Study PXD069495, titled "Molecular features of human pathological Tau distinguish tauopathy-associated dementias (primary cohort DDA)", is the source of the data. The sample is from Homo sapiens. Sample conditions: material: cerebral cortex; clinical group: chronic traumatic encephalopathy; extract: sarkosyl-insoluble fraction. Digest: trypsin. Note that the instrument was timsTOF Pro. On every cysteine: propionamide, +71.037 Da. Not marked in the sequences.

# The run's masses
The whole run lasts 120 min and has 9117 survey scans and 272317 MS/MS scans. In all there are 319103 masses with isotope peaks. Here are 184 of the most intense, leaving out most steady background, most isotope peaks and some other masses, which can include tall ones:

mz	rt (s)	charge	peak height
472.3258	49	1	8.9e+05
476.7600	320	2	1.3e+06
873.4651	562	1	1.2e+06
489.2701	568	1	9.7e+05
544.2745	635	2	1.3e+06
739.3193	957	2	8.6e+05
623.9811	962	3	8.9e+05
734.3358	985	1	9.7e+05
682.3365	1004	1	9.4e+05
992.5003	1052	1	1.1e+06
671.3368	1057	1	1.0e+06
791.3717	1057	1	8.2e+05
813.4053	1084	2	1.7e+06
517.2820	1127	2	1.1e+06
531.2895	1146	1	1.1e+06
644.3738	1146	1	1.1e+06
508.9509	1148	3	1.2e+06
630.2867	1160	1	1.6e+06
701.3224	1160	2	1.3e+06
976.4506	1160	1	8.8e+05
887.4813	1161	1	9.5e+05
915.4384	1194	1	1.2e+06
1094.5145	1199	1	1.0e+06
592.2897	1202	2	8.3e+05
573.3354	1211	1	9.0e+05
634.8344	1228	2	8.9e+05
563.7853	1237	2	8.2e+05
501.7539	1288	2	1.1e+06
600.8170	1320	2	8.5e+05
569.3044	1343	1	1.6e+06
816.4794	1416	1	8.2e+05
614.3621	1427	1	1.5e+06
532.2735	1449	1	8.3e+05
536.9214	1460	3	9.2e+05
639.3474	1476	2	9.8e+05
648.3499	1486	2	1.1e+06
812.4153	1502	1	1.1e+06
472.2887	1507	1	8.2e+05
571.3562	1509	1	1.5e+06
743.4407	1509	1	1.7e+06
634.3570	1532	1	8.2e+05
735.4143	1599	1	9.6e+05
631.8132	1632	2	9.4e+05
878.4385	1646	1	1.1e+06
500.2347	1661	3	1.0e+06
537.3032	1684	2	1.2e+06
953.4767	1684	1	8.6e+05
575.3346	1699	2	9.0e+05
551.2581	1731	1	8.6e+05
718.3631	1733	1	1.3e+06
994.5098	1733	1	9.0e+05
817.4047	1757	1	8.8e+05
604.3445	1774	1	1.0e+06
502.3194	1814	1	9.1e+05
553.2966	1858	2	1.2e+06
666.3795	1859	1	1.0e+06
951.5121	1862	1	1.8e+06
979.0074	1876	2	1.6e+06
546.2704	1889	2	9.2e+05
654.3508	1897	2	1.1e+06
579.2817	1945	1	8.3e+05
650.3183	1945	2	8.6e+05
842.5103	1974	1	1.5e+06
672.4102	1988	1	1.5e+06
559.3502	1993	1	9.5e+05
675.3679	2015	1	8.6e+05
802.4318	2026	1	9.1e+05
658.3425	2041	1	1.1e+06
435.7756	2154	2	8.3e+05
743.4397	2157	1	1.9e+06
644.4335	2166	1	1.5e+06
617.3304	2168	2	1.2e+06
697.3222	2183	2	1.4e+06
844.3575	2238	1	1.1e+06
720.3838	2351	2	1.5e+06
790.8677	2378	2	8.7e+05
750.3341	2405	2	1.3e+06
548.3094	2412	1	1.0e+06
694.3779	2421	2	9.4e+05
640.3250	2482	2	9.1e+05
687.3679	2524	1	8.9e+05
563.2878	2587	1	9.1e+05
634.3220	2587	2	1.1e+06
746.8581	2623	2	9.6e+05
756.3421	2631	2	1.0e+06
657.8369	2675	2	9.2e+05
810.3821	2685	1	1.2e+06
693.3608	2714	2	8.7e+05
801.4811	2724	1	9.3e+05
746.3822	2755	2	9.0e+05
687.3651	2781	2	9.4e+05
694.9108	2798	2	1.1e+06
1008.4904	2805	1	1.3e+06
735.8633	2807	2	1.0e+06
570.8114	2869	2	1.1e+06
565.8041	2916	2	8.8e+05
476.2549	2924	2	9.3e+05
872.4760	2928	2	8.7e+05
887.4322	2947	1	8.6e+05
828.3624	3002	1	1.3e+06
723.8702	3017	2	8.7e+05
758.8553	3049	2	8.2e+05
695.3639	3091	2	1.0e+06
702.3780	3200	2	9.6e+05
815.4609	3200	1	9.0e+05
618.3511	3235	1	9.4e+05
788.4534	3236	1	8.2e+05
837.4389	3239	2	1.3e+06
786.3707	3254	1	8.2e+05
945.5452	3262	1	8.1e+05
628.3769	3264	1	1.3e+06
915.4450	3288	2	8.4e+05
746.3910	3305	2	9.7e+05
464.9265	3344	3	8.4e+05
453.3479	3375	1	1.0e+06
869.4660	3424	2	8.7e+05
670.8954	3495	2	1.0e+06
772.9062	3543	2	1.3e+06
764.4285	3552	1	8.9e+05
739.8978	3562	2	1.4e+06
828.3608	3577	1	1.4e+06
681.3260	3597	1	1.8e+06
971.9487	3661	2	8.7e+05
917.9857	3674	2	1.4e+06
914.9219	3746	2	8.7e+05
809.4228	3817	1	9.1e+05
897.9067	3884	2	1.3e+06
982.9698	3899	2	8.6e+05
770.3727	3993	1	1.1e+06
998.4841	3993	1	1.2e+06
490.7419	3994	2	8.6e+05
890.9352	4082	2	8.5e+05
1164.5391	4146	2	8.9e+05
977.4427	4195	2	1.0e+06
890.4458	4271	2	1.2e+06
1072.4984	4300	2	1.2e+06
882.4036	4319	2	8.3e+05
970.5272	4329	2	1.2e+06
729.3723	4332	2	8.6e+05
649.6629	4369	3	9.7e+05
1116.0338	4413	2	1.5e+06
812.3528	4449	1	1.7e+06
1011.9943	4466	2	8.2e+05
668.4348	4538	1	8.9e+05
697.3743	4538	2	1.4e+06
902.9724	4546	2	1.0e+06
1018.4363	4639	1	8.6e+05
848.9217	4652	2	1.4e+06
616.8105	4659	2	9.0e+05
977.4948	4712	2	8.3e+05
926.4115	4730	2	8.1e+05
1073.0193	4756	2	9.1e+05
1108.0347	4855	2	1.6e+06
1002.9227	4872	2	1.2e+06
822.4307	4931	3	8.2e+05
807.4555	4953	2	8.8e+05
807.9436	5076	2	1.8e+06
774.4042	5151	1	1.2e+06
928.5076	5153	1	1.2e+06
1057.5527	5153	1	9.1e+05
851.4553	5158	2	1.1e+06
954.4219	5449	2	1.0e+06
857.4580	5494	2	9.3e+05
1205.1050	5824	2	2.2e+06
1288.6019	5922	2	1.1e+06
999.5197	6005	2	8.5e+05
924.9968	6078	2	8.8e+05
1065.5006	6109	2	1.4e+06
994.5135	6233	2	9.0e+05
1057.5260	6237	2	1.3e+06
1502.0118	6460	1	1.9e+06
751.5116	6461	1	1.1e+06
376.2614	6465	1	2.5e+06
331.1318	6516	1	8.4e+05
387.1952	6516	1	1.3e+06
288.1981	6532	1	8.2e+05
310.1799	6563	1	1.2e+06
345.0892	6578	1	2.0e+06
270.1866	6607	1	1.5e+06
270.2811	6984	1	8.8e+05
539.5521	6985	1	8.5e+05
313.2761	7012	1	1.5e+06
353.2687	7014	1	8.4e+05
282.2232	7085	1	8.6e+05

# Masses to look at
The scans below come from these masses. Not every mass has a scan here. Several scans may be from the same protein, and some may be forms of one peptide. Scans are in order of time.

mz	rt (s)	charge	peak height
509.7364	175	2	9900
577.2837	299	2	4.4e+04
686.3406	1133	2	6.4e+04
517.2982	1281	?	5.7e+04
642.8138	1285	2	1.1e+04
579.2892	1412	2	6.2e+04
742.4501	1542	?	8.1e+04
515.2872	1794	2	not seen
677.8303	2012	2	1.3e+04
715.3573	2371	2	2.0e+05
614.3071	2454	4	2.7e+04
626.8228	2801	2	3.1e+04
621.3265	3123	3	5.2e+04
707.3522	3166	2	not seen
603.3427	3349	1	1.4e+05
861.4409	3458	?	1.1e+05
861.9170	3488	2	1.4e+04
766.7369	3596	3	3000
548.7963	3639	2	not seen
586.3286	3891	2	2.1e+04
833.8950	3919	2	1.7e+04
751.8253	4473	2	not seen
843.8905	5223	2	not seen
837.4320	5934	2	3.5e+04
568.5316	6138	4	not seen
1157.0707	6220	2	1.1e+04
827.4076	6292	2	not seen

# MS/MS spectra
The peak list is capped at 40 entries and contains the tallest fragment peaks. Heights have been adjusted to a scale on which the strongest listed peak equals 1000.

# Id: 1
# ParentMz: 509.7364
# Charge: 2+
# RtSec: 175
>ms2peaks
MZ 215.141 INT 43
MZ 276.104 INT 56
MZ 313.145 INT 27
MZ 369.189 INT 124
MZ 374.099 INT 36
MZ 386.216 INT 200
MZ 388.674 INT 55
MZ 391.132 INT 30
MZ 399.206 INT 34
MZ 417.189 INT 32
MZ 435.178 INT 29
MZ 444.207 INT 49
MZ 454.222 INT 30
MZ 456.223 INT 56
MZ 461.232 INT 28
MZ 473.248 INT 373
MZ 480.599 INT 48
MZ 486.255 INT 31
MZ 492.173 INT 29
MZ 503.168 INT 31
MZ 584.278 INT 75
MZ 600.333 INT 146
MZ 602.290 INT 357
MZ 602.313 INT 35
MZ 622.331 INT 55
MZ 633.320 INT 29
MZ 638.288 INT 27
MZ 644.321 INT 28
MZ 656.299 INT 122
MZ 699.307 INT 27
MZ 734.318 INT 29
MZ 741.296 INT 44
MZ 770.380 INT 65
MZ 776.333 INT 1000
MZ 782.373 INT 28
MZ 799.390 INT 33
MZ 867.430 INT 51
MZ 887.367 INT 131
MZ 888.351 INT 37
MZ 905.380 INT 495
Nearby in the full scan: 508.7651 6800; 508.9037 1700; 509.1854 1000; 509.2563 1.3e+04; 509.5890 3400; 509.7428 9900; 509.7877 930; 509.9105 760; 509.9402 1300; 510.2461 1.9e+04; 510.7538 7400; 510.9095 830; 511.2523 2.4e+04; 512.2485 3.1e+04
Annotation:
386.216 → y3 +PNR
473.248 → y4 +S
602.290 → y5 +E
776.333 → y6 +C
388.674 → y6^2
905.380 → y7 +E
369.189 → y3-NH3
456.223 → y4-NH3
584.278 → y5-H2O
887.367 → y7-H2O
888.351 → y7-NH3
215.141 → a2
391.132 → internal CES
Proposed peptide: IECESPNR - confident

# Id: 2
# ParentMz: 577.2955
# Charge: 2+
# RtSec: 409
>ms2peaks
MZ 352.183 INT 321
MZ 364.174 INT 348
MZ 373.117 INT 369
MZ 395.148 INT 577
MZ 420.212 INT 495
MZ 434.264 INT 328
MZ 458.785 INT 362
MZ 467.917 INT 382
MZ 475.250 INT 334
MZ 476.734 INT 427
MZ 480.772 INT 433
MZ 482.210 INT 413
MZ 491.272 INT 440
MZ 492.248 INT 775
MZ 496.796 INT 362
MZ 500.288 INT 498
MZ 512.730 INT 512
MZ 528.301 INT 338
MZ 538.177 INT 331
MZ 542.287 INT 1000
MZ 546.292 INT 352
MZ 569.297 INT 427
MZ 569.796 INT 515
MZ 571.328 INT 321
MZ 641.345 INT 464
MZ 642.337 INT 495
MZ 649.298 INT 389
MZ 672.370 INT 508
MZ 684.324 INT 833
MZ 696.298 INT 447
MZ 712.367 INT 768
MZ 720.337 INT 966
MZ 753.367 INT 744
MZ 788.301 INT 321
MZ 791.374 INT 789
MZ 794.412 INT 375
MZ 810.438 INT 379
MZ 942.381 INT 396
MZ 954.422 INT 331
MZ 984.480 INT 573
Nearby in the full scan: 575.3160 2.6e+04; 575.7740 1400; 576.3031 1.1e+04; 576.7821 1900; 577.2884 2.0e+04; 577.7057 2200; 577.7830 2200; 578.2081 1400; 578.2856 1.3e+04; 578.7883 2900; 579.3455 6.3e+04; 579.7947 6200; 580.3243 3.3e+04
Annotation:
500.288 → y4
571.328 → y5 +A
672.370 → y6 +T
492.248 → y8^2 +CH
482.210 → b4
753.367 → b7 +TAV
Proposed peptide: AVCHTAVPER - confident

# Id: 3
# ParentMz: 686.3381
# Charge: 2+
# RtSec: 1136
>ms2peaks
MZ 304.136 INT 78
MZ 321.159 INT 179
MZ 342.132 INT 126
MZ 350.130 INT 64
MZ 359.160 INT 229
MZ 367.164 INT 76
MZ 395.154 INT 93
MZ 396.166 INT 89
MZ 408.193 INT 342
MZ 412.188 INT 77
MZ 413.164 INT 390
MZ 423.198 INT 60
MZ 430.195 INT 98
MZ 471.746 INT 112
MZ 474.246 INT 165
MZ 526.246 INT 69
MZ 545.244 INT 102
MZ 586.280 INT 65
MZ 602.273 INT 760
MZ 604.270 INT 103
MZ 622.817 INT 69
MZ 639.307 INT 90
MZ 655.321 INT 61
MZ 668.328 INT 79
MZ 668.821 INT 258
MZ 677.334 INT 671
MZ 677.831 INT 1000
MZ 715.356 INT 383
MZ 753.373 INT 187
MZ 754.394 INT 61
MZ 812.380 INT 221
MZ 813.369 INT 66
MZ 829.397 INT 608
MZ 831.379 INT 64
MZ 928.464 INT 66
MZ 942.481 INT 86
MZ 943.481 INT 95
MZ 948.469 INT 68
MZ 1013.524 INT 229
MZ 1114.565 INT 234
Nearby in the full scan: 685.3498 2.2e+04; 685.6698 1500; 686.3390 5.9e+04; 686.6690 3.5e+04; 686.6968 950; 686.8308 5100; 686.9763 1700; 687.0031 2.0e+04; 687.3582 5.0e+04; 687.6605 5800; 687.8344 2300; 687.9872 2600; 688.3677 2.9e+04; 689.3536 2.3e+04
Annotation:
321.159 → y2 +CK
408.193 → y3 +S
545.244 → y4 +H
602.273 → y5 +G
715.356 → y6 +I
829.397 → y7 +N
942.481 → y8 +I
471.746 → y8^2
1013.524 → y9 +A
1114.565 → y10 +T
359.160 → b3 +QET
430.195 → b4 +A
304.136 → y2-NH3
812.380 → y7-NH3
342.132 → b3-NH3
412.188 → b4-H2O
413.164 → b4-NH3
526.246 → b5-NH3
639.307 → b6-H2O
753.373 → b7-NH3
604.270 → b11-H2O^2
677.334 → precursor-H2O^2
677.831 → precursor-NH3^2
943.481 → y8 M+1
Proposed peptide: QETAINIGHSCK - confident

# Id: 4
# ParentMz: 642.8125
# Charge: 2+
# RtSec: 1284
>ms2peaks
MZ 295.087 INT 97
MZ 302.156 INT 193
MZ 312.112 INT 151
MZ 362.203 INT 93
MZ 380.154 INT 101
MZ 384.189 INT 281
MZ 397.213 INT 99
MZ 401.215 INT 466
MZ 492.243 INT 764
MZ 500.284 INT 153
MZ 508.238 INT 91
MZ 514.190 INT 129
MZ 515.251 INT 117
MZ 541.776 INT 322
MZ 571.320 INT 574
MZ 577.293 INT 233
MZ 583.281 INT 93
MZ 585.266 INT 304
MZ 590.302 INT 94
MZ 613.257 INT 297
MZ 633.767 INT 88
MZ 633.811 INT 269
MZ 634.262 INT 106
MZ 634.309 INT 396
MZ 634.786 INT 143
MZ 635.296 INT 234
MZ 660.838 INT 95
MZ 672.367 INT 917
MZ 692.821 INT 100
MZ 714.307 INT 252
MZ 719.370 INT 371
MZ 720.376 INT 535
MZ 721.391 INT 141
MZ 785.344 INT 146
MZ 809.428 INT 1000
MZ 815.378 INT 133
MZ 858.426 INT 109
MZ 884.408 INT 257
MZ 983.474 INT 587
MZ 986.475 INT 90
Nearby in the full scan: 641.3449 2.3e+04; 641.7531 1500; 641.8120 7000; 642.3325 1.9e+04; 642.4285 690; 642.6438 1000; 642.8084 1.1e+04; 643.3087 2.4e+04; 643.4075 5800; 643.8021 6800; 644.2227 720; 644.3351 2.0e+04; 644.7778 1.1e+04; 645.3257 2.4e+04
Relative to scan 2, the neutral mass is about 131.03 Da heavier. Recurring here: scan 2's y4, y5, y6 and y8^2. Shifted by that mass: scan 2's b4 to 613.257 (b5 here), b7 to 884.408 (b8 here).
Annotation:
401.215 → y3 +PER
500.284 → y4 +V
571.320 → y5 +A
672.367 → y6 +T
809.428 → y7 +H
983.474 → y8 +C
492.243 → y8^2
541.776 → y9^2 +V
577.293 → y10^2 +A
302.156 → b3 +MAV
613.257 → b5 +CH
714.307 → b6 +T
785.344 → b7 +A
884.408 → b8 +V
384.189 → y3-NH3
585.266 → a5
633.811 → precursor-H2O^2
312.112 → internal CH
634.309 → precursor-H2O^2 M+1
Proposed peptide: MAVCHTAVPER - confident

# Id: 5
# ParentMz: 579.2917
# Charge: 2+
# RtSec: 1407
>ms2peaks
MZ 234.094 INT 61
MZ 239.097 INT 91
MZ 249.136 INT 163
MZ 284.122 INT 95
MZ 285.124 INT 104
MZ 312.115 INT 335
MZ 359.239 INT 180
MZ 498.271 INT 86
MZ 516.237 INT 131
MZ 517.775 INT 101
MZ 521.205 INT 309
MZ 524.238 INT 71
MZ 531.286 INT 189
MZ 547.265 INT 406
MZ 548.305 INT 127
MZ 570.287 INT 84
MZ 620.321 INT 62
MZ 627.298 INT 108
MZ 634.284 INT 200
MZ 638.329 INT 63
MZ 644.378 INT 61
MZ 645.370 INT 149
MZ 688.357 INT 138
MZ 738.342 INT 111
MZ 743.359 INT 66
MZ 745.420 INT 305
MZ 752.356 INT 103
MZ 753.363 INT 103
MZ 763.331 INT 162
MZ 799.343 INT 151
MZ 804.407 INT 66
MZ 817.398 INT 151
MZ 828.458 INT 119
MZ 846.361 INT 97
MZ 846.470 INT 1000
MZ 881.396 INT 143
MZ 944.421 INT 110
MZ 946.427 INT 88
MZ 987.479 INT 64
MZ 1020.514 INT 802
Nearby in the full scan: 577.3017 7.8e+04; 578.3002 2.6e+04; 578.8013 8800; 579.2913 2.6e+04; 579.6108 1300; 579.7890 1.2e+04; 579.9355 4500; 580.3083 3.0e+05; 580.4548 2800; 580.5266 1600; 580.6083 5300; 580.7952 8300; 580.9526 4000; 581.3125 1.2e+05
Annotation:
359.239 → y3 +ALR
531.286 → y5 +GD
644.378 → y6 +L
745.420 → y7 +T
846.470 → y8 +T
1020.514 → y9 +C
312.115 → b2 +HC
627.298 → b5 +TTL
799.343 → b7 +GD
828.458 → y8-H2O
284.122 → a2
570.287 → precursor-H2O^2
Proposed peptide: HCTTLGDALR - confident

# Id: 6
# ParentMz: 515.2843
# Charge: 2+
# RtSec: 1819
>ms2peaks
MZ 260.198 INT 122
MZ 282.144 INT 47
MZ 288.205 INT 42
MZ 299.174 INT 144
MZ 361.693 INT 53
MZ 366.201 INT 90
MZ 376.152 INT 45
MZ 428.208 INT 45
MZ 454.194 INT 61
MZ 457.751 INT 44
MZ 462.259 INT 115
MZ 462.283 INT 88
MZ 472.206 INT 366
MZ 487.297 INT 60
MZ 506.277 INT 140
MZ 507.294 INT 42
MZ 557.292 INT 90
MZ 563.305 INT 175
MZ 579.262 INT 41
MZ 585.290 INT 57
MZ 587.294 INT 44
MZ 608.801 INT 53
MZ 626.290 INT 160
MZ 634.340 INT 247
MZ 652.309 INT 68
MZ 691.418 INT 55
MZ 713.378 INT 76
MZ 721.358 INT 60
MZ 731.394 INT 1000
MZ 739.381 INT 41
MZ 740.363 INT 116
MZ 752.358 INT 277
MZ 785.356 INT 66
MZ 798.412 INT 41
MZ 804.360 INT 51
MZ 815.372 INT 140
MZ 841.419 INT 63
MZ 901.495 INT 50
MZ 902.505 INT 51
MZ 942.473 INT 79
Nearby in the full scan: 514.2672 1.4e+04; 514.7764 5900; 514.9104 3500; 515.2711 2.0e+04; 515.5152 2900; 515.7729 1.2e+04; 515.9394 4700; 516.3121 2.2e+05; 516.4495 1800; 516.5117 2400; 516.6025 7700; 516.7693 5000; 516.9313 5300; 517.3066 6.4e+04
Annotation:
260.198 → y2 +IK
462.259 → y4 +SD
563.305 → y5 +T
634.340 → y6 +A
731.394 → y7 +P
366.201 → y7^2
901.495 → y9 +GL
299.174 → b3 +QGL
713.378 → y7-H2O
282.144 → b3-NH3
752.358 → b8-H2O
506.277 → precursor-H2O^2
472.206 → internal PATSD
585.290 → internal PATSDI
902.505 → y9 M+1
Proposed peptide: QGLPATSDIK - confident

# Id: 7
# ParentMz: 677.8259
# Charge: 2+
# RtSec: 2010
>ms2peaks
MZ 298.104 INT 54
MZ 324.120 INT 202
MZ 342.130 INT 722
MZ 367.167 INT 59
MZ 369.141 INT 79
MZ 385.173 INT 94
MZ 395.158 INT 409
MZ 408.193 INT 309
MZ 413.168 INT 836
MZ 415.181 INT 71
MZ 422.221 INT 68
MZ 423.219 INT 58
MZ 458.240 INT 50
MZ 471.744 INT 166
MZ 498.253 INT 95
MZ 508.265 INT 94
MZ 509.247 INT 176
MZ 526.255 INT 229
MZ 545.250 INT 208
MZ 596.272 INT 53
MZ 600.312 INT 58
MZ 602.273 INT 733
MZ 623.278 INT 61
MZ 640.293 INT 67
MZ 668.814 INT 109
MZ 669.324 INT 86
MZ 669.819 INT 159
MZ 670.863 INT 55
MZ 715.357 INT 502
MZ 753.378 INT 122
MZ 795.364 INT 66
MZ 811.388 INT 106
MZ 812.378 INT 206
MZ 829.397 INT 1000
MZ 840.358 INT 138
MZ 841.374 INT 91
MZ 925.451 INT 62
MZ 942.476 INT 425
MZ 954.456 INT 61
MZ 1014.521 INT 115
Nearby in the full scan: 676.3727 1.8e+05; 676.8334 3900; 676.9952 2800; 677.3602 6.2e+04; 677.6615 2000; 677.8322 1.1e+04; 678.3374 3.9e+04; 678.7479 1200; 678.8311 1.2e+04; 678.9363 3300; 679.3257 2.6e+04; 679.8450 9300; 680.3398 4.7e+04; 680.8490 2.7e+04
Relative to scan 3, the neutral mass is about 17.02 Da lighter. Shared peaks include scan 3's y3, y4, y5, y6, y7, y8 and y8^2. Shifted by that mass: that scan's b3 to 342.130, b4 to 413.168.
Annotation:
408.193 → y3 +SCK
545.250 → y4 +H
602.273 → y5 +G
715.357 → y6 +I
829.397 → y7 +N
942.476 → y8 +I
471.744 → y8^2
342.130 → b3 +[Gln->pyro-Glu]-QET
413.168 → b4 +A
526.255 → b5 +I
640.293 → b6 +N
753.378 → b7 +I
811.388 → y7-H2O
812.378 → y7-NH3
925.451 → y8-NH3
498.253 → y9-H2O^2
324.120 → b3-H2O
395.158 → b4-H2O
385.173 → a4
668.814 → precursor-H2O^2
Proposed peptide: [Gln->pyro-Glu]-QETAINIGHSCK - confident

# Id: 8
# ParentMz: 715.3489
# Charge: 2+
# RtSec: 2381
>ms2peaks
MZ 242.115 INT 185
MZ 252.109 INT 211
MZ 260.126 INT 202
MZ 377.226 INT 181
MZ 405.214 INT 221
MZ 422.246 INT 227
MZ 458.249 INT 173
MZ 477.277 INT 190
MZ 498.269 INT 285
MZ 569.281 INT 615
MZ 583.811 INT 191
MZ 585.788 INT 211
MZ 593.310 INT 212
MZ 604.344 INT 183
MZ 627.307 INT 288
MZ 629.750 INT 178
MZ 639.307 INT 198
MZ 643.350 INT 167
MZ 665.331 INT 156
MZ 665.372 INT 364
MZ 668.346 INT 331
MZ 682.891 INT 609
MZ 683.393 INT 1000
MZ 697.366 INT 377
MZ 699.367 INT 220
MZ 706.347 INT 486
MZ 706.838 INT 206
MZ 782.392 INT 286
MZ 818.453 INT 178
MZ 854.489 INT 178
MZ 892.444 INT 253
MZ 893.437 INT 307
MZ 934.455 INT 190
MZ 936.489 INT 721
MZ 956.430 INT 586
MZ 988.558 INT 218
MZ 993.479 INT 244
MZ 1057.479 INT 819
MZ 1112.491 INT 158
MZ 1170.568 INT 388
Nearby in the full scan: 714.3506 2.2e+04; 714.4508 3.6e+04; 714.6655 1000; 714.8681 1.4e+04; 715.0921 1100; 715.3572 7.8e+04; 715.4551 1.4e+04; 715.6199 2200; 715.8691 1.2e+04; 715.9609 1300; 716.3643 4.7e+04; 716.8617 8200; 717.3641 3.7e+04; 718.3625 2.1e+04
Annotation:
422.246 → y3 +QFK
569.281 → y4 +M[Oxidation]
668.346 → y5 +V
782.392 → y6 +N
956.430 → y7 +C
1057.479 → y8 +T
1170.568 → y9 +L
585.788 → y9^2
260.126 → b3 +TGT
405.214 → y3-NH3
604.344 → y5-CH4SO
892.444 → y7-CH4SO
627.307 → y10-H2O^2
242.115 → b3-H2O
706.347 → precursor-H2O^2
706.838 → precursor-NH3^2
Proposed peptide: TGTLTCNVM[Oxidation]QFK - confident

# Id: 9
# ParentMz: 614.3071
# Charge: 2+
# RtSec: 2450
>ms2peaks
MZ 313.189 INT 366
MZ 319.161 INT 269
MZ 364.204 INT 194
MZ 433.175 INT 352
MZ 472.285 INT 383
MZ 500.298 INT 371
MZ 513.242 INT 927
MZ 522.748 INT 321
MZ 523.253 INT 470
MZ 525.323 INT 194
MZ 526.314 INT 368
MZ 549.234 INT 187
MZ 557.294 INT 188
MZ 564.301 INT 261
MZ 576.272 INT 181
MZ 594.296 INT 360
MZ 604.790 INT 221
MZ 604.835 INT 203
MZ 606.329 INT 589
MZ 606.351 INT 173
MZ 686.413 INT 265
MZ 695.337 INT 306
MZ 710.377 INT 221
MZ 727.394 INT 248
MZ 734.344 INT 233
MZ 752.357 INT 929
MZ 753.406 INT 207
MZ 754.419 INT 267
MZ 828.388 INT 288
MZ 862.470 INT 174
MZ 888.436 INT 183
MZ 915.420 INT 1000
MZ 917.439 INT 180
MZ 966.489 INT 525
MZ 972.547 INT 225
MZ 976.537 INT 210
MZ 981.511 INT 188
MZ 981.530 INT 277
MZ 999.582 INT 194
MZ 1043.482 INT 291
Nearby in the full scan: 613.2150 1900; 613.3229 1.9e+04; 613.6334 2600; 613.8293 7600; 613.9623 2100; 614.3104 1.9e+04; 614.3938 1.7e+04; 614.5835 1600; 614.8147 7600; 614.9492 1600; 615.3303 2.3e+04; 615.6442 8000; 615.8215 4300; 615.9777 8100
Annotation:
319.161 → y3 +N[Deamidated]GK
523.253 → y5 +FG
594.296 → y6 +A
695.337 → y7 +T
752.357 → y8 +G
915.420 → y9 +Y
1043.482 → y10 +Q
313.189 → b3 +ALQ
734.344 → y8-H2O
513.242 → y10-H2O^2
Proposed peptide: ALQYGTAFGN[Deamidated]GK - fairly confident

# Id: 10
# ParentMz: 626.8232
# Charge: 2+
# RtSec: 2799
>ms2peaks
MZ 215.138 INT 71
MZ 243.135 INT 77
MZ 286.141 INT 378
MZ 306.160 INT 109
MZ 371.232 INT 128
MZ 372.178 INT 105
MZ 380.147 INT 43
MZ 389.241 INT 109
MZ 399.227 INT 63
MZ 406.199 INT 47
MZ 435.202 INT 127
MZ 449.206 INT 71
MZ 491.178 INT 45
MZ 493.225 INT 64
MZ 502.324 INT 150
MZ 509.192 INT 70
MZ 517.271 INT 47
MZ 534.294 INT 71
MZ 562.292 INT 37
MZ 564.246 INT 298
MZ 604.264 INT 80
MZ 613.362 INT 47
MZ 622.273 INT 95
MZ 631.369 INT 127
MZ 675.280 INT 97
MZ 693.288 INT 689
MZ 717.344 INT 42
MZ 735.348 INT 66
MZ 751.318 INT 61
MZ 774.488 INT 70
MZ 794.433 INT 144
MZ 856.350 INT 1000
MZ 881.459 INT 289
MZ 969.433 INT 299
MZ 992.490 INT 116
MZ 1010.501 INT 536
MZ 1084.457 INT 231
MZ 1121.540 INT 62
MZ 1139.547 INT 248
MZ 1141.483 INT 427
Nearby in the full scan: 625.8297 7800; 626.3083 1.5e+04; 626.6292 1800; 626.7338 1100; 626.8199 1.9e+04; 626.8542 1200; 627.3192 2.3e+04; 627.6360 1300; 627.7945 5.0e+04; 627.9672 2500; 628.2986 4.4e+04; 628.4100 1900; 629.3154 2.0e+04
Annotation:
389.241 → y3 +IEK
502.324 → y4 +L
631.369 → y5 +E
794.433 → y6 +Y
881.459 → y7 +S
1010.501 → y8 +E
1139.547 → y9 +E
243.135 → b2 +LE
372.178 → b3 +E
622.273 → b5 +SY
751.318 → b6 +E
371.232 → y3-H2O
613.362 → y5-H2O
992.490 → y8-H2O
1121.540 → y9-H2O
604.264 → b5-H2O
215.138 → a2
380.147 → internal ESY
406.199 → internal YEL
509.192 → internal EESY
Proposed peptide: LEESYELIEK - confident
Looks chimeric with: LGDLYEEEMR, charge 2, m/z 627.79; its peaks: b3 286.141, y2 306.160, b4 399.227, y3 435.202, b5 562.292, y4 564.246, y5 693.288, y6 856.350, y7 969.433, y8 1084.457, y9 1141.483

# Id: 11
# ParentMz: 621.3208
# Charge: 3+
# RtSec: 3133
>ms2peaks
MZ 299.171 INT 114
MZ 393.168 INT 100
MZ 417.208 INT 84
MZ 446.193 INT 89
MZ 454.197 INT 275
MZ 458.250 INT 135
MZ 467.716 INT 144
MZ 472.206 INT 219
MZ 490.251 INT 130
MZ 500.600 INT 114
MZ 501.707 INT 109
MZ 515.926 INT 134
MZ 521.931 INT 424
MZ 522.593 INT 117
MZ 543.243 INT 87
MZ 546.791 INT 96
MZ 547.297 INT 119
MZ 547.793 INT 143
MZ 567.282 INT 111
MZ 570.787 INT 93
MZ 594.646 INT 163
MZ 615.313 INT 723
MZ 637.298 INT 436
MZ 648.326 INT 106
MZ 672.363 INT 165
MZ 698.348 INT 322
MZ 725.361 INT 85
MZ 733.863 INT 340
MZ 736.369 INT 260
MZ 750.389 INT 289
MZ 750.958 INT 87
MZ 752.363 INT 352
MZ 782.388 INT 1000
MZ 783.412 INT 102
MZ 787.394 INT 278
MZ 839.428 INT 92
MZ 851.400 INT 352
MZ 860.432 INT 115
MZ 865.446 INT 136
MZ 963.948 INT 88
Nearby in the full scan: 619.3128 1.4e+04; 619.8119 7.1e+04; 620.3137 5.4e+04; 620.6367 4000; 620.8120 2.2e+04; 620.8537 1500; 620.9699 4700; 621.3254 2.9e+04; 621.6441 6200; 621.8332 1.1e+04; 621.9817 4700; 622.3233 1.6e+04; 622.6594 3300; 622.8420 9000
Annotation:
637.298 → y5
736.369 → y6 +V
851.400 → y7 +D
490.251 → y8^2 +K
546.791 → y9^2 +I
698.348 → y12^2 +TSD
733.863 → y13^2 +A
782.388 → y14^2 +P
521.931 → y14^3
299.171 → b3 +QGL
787.394 → y7-CH4SO
458.250 → y8-CH4SO^2
725.361 → y13-NH3^2
750.389 → y14-CH4SO^2
752.363 → b8-H2O
865.446 → b9-H2O
615.313 → precursor-H2O^3
472.206 → internal PATSD
547.297 → y9^2 M+1
547.793 → y9^2 M+2
Proposed peptide: QGLPATSDIKDVDSLM[Oxidation]R - confident

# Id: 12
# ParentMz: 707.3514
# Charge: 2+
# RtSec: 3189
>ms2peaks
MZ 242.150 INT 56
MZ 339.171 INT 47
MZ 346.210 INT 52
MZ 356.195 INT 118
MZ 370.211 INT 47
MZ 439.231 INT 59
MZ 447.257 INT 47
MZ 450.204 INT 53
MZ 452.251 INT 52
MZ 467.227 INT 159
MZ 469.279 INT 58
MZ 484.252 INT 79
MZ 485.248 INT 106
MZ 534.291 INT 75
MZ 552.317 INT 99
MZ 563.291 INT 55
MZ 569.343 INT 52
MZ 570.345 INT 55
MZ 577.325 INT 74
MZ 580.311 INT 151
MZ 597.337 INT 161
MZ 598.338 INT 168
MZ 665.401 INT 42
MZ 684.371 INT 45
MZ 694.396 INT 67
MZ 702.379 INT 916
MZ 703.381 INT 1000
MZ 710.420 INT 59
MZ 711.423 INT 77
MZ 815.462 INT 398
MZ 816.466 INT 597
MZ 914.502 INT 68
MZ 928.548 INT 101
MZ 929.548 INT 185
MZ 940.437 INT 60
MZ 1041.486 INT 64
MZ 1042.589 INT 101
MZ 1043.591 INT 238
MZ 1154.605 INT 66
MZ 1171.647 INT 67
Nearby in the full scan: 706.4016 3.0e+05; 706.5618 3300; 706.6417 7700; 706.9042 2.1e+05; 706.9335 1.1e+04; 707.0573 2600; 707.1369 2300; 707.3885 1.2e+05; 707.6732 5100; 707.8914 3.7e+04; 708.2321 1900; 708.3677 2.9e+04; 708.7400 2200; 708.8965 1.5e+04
Annotation:
940.437 → y7
1041.486 → y8 +T
Proposed peptide: TGTLTCNVMQFK - tentative
Looks chimeric with: GALQNIIPASTGAAK, charge 2, m/z 706.40; its peaks: b3 242.150, y4 346.210, b4 370.211, y5 447.257, b5 484.252, y6 534.291, b6 597.337, y8 702.379, b7 710.420, y9 815.462, y10 928.548, y11 1042.589

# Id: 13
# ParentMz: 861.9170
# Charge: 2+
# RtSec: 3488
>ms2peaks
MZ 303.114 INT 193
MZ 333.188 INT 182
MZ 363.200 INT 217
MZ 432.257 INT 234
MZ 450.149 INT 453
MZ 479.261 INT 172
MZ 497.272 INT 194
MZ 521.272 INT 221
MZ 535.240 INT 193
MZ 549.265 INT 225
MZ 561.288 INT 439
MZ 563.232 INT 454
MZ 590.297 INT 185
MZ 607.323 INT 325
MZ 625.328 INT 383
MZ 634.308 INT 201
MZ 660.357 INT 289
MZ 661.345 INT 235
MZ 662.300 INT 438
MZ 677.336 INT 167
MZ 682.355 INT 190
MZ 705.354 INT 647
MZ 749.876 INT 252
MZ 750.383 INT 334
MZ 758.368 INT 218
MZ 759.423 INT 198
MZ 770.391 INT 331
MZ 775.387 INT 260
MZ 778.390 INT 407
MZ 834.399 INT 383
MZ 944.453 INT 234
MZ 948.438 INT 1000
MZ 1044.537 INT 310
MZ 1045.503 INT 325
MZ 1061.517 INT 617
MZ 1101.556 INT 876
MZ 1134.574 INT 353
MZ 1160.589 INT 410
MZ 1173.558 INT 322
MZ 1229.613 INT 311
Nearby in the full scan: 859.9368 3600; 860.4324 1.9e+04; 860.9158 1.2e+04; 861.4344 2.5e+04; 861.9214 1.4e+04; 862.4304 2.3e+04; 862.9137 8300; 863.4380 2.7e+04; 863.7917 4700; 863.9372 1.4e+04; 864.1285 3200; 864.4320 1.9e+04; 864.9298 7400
Annotation:
333.188 → y3 +GTR
705.354 → y7
834.399 → y8 +E
948.438 → y9 +N
1061.517 → y10 +I
1160.589 → y11 +V
303.114 → b3 +NMG
450.149 → b4 +M[Oxidation]
563.232 → b5 +I
662.300 → b6 +V
775.387 → b7 +I
758.368 → b7-NH3
535.240 → a5
634.308 → a6
Proposed peptide: NMGM[Oxidation]IVINEGSLDGTR - leaning or NM[Oxidation]GMIVINEGSLDGTR - doubtful
These differ only in where the modification sits.
Looks chimeric with: SAYGGLQTSSYLMSTR, charge 2, m/z 861.41; its peaks: y3 363.200, b6 549.265, y5 607.323, y6 770.391, y8 944.453, y9 1045.503, y10 1173.558

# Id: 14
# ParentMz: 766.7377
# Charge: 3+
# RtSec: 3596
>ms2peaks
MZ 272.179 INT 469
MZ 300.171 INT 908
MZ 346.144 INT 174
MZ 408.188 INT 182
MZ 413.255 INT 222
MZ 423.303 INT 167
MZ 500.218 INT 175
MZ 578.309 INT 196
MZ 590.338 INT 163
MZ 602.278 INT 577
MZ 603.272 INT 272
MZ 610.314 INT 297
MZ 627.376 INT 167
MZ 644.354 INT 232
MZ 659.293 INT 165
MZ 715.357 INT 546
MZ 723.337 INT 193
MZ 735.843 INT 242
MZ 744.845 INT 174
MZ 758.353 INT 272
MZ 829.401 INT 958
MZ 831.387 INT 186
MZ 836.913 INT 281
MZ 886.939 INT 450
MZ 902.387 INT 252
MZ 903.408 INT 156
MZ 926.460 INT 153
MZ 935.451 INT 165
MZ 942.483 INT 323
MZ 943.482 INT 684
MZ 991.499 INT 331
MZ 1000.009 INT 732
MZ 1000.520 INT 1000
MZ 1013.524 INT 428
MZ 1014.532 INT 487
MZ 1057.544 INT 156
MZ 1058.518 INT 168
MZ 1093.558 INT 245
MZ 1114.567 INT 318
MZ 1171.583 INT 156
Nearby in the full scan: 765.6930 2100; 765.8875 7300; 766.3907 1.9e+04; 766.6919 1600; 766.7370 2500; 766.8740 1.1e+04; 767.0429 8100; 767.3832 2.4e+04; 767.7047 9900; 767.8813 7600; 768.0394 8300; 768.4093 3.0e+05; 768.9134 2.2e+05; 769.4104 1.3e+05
Against scan 3, the neutral mass is about 926.53 Da heavier. Recurring here: that scan's y3, y5, y6, y7, y8, y9 and y10.
Annotation:
408.188 → y3 +SCK
602.278 → y5 +GH
715.357 → y6 +I
829.401 → y7 +N
942.483 → y8 +I
1013.524 → y9 +A
1114.567 → y10 +T
886.939 → y16^2
943.482 → y17^2 +L
1000.009 → y18^2 +I
300.171 → b2 +IW
413.255 → b3 +I
991.499 → y18-NH3^2
272.179 → a2
1014.532 → y9 M+1
Proposed peptide: IWILTGDKQETAINIGHSCK - confident

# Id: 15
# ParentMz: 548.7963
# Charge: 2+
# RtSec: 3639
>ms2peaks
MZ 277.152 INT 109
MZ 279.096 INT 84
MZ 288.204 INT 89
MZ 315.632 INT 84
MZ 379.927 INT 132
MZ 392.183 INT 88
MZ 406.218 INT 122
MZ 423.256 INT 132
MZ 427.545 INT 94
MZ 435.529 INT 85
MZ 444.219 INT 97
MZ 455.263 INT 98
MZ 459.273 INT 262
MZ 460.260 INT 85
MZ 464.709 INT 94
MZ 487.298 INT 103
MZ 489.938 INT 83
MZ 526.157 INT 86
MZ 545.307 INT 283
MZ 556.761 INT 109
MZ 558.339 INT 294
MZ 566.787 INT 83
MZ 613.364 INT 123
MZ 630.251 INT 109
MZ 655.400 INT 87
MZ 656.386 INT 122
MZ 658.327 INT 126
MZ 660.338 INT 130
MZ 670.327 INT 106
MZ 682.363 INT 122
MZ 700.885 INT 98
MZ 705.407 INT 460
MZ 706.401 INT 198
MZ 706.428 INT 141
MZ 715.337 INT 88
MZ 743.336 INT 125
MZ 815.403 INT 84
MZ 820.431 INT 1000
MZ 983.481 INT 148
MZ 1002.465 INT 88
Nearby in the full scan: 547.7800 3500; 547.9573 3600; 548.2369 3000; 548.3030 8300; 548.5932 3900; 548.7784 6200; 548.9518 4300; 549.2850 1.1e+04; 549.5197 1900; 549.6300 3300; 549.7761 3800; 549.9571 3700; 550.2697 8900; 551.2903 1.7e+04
Annotation:
288.204 → y2 +IR
459.273 → y4 +GN
558.339 → y5 +V
705.407 → y6 +F
820.431 → y7 +D
277.152 → b2 +LY
392.183 → b3 +D
279.096 → internal YD
Proposed peptide: LYDFVGNIR - confident

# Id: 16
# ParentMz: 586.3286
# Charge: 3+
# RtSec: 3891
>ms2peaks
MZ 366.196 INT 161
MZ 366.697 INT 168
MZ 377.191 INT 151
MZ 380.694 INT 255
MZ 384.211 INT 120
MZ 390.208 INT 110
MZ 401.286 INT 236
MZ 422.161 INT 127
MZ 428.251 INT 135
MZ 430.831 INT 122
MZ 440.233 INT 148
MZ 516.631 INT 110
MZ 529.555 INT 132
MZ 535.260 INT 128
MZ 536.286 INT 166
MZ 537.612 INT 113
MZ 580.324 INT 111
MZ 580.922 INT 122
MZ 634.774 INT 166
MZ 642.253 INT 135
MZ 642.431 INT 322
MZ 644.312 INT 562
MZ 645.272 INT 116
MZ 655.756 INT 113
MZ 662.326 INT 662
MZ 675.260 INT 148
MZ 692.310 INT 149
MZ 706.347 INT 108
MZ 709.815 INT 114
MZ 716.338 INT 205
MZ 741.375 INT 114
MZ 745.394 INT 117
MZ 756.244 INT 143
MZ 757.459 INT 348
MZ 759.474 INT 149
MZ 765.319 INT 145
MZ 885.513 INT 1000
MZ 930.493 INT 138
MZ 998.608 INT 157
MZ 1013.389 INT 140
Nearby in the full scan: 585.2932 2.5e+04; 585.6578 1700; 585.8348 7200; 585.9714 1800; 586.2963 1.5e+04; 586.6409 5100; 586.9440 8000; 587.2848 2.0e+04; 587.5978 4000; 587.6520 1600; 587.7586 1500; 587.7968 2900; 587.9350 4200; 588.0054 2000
Annotation:
401.286 → y3 +LLR
642.431 → y5 +QI
757.459 → y6 +D
885.513 → y8 +GA
998.608 → y9 +L
662.326 → b7
644.312 → b7-H2O
741.375 → b8-H2O
580.324 → precursor-H2O^3
377.191 → internal HGT[Dehydrated]V
Proposed peptide: LDGHGT[Dehydrated]VPLGADQILLR - doubtful or LD[Dehydrated]GHGTVPLGADQILLR - doubtful
These differ only in where the modification sits.

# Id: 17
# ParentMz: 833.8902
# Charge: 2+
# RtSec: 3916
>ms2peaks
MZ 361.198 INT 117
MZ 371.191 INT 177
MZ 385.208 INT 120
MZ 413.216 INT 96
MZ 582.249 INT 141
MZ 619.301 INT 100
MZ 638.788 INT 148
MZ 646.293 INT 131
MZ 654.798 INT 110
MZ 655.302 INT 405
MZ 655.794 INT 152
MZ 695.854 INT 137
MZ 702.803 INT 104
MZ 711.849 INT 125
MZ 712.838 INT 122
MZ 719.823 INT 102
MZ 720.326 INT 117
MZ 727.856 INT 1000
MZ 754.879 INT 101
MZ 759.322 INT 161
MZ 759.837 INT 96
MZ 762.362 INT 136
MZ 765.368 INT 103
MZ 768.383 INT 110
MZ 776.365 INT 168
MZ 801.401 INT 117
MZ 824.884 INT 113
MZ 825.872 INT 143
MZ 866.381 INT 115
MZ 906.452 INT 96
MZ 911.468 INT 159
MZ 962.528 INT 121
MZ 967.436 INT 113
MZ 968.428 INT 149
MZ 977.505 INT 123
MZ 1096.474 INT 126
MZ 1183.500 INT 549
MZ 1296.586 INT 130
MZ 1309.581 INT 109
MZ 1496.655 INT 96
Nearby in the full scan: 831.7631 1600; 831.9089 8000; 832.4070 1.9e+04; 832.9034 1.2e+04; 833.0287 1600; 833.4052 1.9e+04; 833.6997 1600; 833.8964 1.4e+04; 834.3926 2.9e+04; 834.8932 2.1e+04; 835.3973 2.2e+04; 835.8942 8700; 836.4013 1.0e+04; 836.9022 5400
Annotation:
361.198 → y2 +WR
765.368 → y5 +FQE
967.436 → y7 +SD
1096.474 → y8 +E
1183.500 → y9 +S
1296.586 → y10 +I
1496.655 → y12 +AE
371.191 → b4
824.884 → precursor-H2O^2
Proposed peptide: AVAEISESDFQEWR - confident

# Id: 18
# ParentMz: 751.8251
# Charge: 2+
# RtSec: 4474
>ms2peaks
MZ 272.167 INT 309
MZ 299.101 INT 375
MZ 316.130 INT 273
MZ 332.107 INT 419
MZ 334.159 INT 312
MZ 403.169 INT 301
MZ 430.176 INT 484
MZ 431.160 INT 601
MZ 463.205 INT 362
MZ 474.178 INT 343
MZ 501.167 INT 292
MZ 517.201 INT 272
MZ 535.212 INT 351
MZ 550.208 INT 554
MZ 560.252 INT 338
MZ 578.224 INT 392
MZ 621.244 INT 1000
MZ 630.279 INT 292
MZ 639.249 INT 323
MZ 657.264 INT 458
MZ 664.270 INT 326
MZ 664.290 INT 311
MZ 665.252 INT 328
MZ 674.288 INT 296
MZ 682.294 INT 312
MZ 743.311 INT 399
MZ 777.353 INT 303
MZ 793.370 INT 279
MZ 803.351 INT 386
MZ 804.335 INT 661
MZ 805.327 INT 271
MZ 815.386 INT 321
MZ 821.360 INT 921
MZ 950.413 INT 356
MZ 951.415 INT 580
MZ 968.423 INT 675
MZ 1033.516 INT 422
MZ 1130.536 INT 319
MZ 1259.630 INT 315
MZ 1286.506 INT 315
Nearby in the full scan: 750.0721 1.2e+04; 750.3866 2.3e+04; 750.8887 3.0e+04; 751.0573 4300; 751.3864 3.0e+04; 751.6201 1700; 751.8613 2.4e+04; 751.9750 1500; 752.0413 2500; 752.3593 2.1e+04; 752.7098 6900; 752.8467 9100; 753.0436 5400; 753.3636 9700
Annotation:
535.212 → y4
682.294 → y5 +F
560.252 → b5
674.288 → b6 +N
821.360 → b7 +F
968.423 → b8 +F
332.107 → y3-NH3
517.201 → y4-H2O
664.270 → y5-H2O
665.252 → y5-NH3
657.264 → b6-NH3
803.351 → b7-H2O
804.335 → b7-NH3
950.413 → b8-H2O
951.415 → b8-NH3
743.311 → precursor-NH3^2
316.130 → internal WE
474.178 → internal ACNN
550.208 → internal CNNF
Proposed peptide: TVACNNFFWENS - fairly confident

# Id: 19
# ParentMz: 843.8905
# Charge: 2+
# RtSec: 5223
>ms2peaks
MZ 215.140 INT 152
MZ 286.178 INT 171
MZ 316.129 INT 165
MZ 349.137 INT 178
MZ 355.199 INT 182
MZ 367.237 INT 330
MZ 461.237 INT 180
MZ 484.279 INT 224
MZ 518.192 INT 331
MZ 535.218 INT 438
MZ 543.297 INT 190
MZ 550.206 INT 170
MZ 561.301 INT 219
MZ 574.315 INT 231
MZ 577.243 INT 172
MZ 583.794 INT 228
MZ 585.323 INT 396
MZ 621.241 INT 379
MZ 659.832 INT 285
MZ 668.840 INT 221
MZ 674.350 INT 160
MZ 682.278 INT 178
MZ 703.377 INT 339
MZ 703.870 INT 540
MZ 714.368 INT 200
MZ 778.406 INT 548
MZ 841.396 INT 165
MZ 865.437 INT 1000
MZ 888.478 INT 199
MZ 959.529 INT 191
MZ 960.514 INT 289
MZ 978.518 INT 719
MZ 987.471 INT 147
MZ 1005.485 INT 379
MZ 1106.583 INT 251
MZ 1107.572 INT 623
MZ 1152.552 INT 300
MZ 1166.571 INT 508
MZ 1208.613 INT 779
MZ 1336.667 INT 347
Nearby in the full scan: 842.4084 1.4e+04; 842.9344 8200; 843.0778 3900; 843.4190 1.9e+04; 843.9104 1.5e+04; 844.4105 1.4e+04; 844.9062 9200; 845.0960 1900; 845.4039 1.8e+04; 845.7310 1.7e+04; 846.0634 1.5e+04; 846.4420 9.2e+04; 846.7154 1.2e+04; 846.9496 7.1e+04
Against scan 18, the neutral mass is about 184.13 Da heavier. Shared peaks include that scan's y4 and y5. Shifted by that mass: scan 18's b7 to 1005.485 (b9 here), b8 to 1152.552 (b10 here).
Annotation:
349.137 → y3 +ENS
535.218 → y4 +W
682.278 → y5 +F
286.178 → b3 +ALT
1005.485 → b9
1152.552 → b10 +F
518.192 → y4-NH3
367.237 → b4-H2O
841.396 → b8-NH3
987.471 → b9-H2O
577.243 → internal FWEN
Proposed peptide: ALTVACNNFFWENS - fairly confident

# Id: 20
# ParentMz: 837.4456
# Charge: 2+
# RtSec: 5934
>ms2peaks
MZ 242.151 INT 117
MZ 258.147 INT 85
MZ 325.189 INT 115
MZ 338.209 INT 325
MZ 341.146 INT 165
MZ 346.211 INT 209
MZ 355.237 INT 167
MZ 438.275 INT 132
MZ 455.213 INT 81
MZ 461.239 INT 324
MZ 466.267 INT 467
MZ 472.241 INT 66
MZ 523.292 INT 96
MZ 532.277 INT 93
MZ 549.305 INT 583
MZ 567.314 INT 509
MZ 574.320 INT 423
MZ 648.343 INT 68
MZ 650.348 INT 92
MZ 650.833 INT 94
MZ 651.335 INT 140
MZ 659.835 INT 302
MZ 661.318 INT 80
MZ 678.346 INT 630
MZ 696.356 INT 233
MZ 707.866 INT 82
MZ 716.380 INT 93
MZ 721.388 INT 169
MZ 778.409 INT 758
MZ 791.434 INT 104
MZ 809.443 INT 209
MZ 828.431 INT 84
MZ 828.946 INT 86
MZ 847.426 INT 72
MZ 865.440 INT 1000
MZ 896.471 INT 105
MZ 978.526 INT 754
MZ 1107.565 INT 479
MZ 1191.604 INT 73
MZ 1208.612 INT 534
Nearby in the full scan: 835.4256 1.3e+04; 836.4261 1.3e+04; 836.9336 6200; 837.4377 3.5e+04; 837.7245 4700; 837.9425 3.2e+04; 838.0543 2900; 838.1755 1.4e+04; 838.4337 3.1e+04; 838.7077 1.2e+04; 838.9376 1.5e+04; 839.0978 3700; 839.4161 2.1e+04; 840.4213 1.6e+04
Annotation:
346.211 → y3 +AQK
461.239 → y4 +D
574.320 → y5 +L
721.388 → y6 +F
778.409 → y7 +G
865.440 → y8 +S
978.526 → y9 +L
1107.565 → y10 +E
1208.612 → y11 +T
338.209 → b3 +[Glu->pyro-Glu]-ELL
466.267 → b4 +Q
567.314 → b5 +T
696.356 → b6 +E
809.443 → b7 +L
896.471 → b8 +S
258.147 → y2-NH3
847.426 → y8-H2O
659.835 → y12-H2O^2
716.380 → y13-H2O^2
549.305 → b5-H2O
678.346 → b6-H2O
791.434 → b7-H2O
828.431 → precursor-H2O^2
242.151 → internal LQ
355.237 → internal LLQ
472.241 → internal LQTE
Proposed peptide: [Glu->pyro-Glu]-ELLQTELSGFLDAQK - leaning

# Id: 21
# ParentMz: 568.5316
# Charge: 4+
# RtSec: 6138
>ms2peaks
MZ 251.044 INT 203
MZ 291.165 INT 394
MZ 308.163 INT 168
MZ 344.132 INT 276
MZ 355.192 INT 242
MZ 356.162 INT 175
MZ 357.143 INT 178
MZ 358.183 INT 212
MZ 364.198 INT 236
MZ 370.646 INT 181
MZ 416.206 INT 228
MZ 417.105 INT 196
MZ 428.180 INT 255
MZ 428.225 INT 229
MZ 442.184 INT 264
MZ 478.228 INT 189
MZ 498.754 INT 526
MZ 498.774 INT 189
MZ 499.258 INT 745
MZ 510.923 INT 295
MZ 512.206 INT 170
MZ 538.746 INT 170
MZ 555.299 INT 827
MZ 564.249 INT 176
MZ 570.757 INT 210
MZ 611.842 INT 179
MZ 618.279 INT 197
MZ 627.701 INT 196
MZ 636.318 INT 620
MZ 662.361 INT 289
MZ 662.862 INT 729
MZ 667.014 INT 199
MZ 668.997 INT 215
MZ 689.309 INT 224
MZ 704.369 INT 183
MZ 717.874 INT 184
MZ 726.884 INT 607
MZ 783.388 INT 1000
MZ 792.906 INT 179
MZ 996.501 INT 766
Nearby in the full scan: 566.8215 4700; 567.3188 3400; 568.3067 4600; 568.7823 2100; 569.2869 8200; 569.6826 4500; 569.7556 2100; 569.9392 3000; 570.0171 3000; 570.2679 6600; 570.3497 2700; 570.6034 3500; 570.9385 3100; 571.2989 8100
Annotation:
291.165 → y3 +SGK
428.225 → y4 +H
499.258 → y5 +A
636.318 → y6 +H
783.388 → y7 +F
996.501 → y9 +NV
498.754 → y9^2
555.299 → y10^2 +I
611.842 → y11^2 +L
662.361 → y12^2 +T
726.884 → y13^2 +E
717.874 → y13-H2O^2
Proposed peptide: GSELETAMETLINVFHAHSGK - confident

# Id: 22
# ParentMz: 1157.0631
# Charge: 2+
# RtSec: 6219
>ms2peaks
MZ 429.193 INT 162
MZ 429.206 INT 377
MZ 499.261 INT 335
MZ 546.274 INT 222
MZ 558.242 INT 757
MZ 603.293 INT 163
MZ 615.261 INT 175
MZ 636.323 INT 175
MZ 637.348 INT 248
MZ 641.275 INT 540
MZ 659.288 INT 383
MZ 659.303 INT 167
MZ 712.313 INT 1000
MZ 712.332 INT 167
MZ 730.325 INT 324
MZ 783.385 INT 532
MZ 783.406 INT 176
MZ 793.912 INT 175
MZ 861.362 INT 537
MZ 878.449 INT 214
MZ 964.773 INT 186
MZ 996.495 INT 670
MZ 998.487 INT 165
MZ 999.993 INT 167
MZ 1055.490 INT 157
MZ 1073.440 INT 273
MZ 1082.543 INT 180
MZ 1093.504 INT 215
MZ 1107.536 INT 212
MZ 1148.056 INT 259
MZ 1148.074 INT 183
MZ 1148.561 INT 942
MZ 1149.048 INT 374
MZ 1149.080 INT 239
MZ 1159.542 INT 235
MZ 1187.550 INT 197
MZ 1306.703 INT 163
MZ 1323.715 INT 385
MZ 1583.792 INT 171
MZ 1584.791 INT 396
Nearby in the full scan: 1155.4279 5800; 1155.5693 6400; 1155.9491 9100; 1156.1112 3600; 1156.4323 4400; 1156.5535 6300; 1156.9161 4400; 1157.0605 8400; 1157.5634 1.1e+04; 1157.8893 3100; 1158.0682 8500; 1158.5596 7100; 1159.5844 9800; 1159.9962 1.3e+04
Compared with scan 21, the neutral mass is about 42.01 Da heavier. The peaks in common include that scan's y5, y6, y7 and y9.
Annotation:
499.261 → y5
636.323 → y6 +H
783.385 → y7 +F
996.495 → y9 +NV
1323.715 → y12 +TLI
1583.792 → y14 +ME
878.449 → y16^2 +TA
1107.536 → y20^2
429.193 → b4
558.242 → b5 +E
659.288 → b6 +T
730.325 → b7 +A
861.362 → b8 +M
1055.490 → b19^2
1306.703 → y12-NH3
783.406 → y14-H2O^2
641.275 → b6-H2O
712.313 → b7-H2O
1073.440 → b10-H2O
1148.056 → precursor-H2O^2
1148.561 → precursor-NH3^2
Proposed peptide: [Acetyl]-GSELETAMETLINVFHAHSGK - confident

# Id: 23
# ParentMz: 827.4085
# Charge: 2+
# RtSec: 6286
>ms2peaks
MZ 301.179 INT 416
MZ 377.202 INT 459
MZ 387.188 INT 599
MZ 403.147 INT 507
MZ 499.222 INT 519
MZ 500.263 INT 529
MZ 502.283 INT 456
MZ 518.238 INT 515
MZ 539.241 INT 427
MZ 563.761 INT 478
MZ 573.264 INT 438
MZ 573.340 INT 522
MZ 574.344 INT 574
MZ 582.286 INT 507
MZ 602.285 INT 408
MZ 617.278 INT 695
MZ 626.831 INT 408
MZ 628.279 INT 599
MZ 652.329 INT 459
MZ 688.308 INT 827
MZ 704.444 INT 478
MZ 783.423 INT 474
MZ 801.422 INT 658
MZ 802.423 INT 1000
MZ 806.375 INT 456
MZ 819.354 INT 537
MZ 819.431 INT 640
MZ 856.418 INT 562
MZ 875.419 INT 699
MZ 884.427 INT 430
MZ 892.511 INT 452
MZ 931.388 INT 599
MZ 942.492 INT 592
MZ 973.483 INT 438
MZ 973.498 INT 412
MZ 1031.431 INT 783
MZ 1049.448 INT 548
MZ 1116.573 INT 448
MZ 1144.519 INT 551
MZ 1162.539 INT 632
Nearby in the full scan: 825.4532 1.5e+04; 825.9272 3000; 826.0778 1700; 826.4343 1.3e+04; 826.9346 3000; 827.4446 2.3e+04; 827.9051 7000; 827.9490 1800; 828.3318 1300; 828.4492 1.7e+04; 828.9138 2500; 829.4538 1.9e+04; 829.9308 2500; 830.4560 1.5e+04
Annotation:
387.188 → b4
617.278 → b6 +ET
688.308 → b7 +A
819.354 → b8 +M
1049.448 → b10 +ET
1162.539 → b11 +L
1031.431 → b10-H2O
1144.519 → b11-H2O
Proposed peptide: GSELETAMETLINVF - fairly confident

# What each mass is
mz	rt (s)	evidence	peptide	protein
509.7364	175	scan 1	IECESPNR	ATP8A1
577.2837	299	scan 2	AVCHTAVPER	ATP8A1
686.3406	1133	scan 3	QETAINIGHSCK	ATP8A1
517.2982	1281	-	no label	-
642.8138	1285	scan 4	MAVCHTAVPER	ATP8A1
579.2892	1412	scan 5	HCTTLGDALR	ATP8A1
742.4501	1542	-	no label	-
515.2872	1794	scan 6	QGLPATSDIK	ATP8A1
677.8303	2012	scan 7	[Gln->pyro-Glu]-QETAINIGHSCK	ATP8A1
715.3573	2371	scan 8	TGTLTCNVM[Oxidation]QFK	ATP8A1
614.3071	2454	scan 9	ALQYGTAFGN[Deamidated]GK	ATP8A1
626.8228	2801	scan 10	LEESYELIEK	ATP8A1
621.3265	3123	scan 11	QGLPATSDIKDVDSLM[Oxidation]R	ATP8A1
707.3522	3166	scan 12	TGTLTCNVMQFK (uncertain)	ATP8A1, if the peptide is right
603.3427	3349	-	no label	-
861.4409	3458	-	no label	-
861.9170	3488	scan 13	NMGM[Oxidation]IVINEGSLDGTR (site uncertain)	ATP8A1
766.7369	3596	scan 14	IWILTGDKQETAINIGHSCK	ATP8A1
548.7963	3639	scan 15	LYDFVGNIR	ATP8A1
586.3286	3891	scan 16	LDGHGT[Dehydrated]VPLGADQILLR (only a guess)	ATP8A1, if the peptide is right
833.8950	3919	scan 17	AVAEISESDFQEWR	ATP8A1
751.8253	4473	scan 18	TVACNNFFWENS	S100A1
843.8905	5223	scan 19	ALTVACNNFFWENS	S100A1
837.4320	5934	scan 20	[Glu->pyro-Glu]-ELLQTELSGFLDAQK (uncertain)	S100A1, if the peptide is right
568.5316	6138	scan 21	GSELETAMETLINVFHAHSGK	S100A1
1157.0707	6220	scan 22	[Acetyl]-GSELETAMETLINVFHAHSGK	S100A1
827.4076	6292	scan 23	GSELETAMETLINVF	S100A1

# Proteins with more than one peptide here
- Scans 1, 2, 3, 4, 5, 6, 7, 8, 9, 10, 11, 13, 14, 15 and 17: 14 peptides of Phospholipid-transporting ATPase IA (ATP8A1, Q9Y2Q0). These scans cover residues 198-214, 219-226, 228-236, 411-422, 484-494, 610-623, 640-649, 681-700, 705-720, 726-735 and 962-973 of its 1164 residues. Scans 12 and 16 may belong here too.
- Scans 18, 19, 21, 22 and 23: 4 peptides of Protein S100-A1 (S100A1, P23297). These scans cover residues 2-22 and 81-94 of its 94 residues. Scan 20 may belong here too.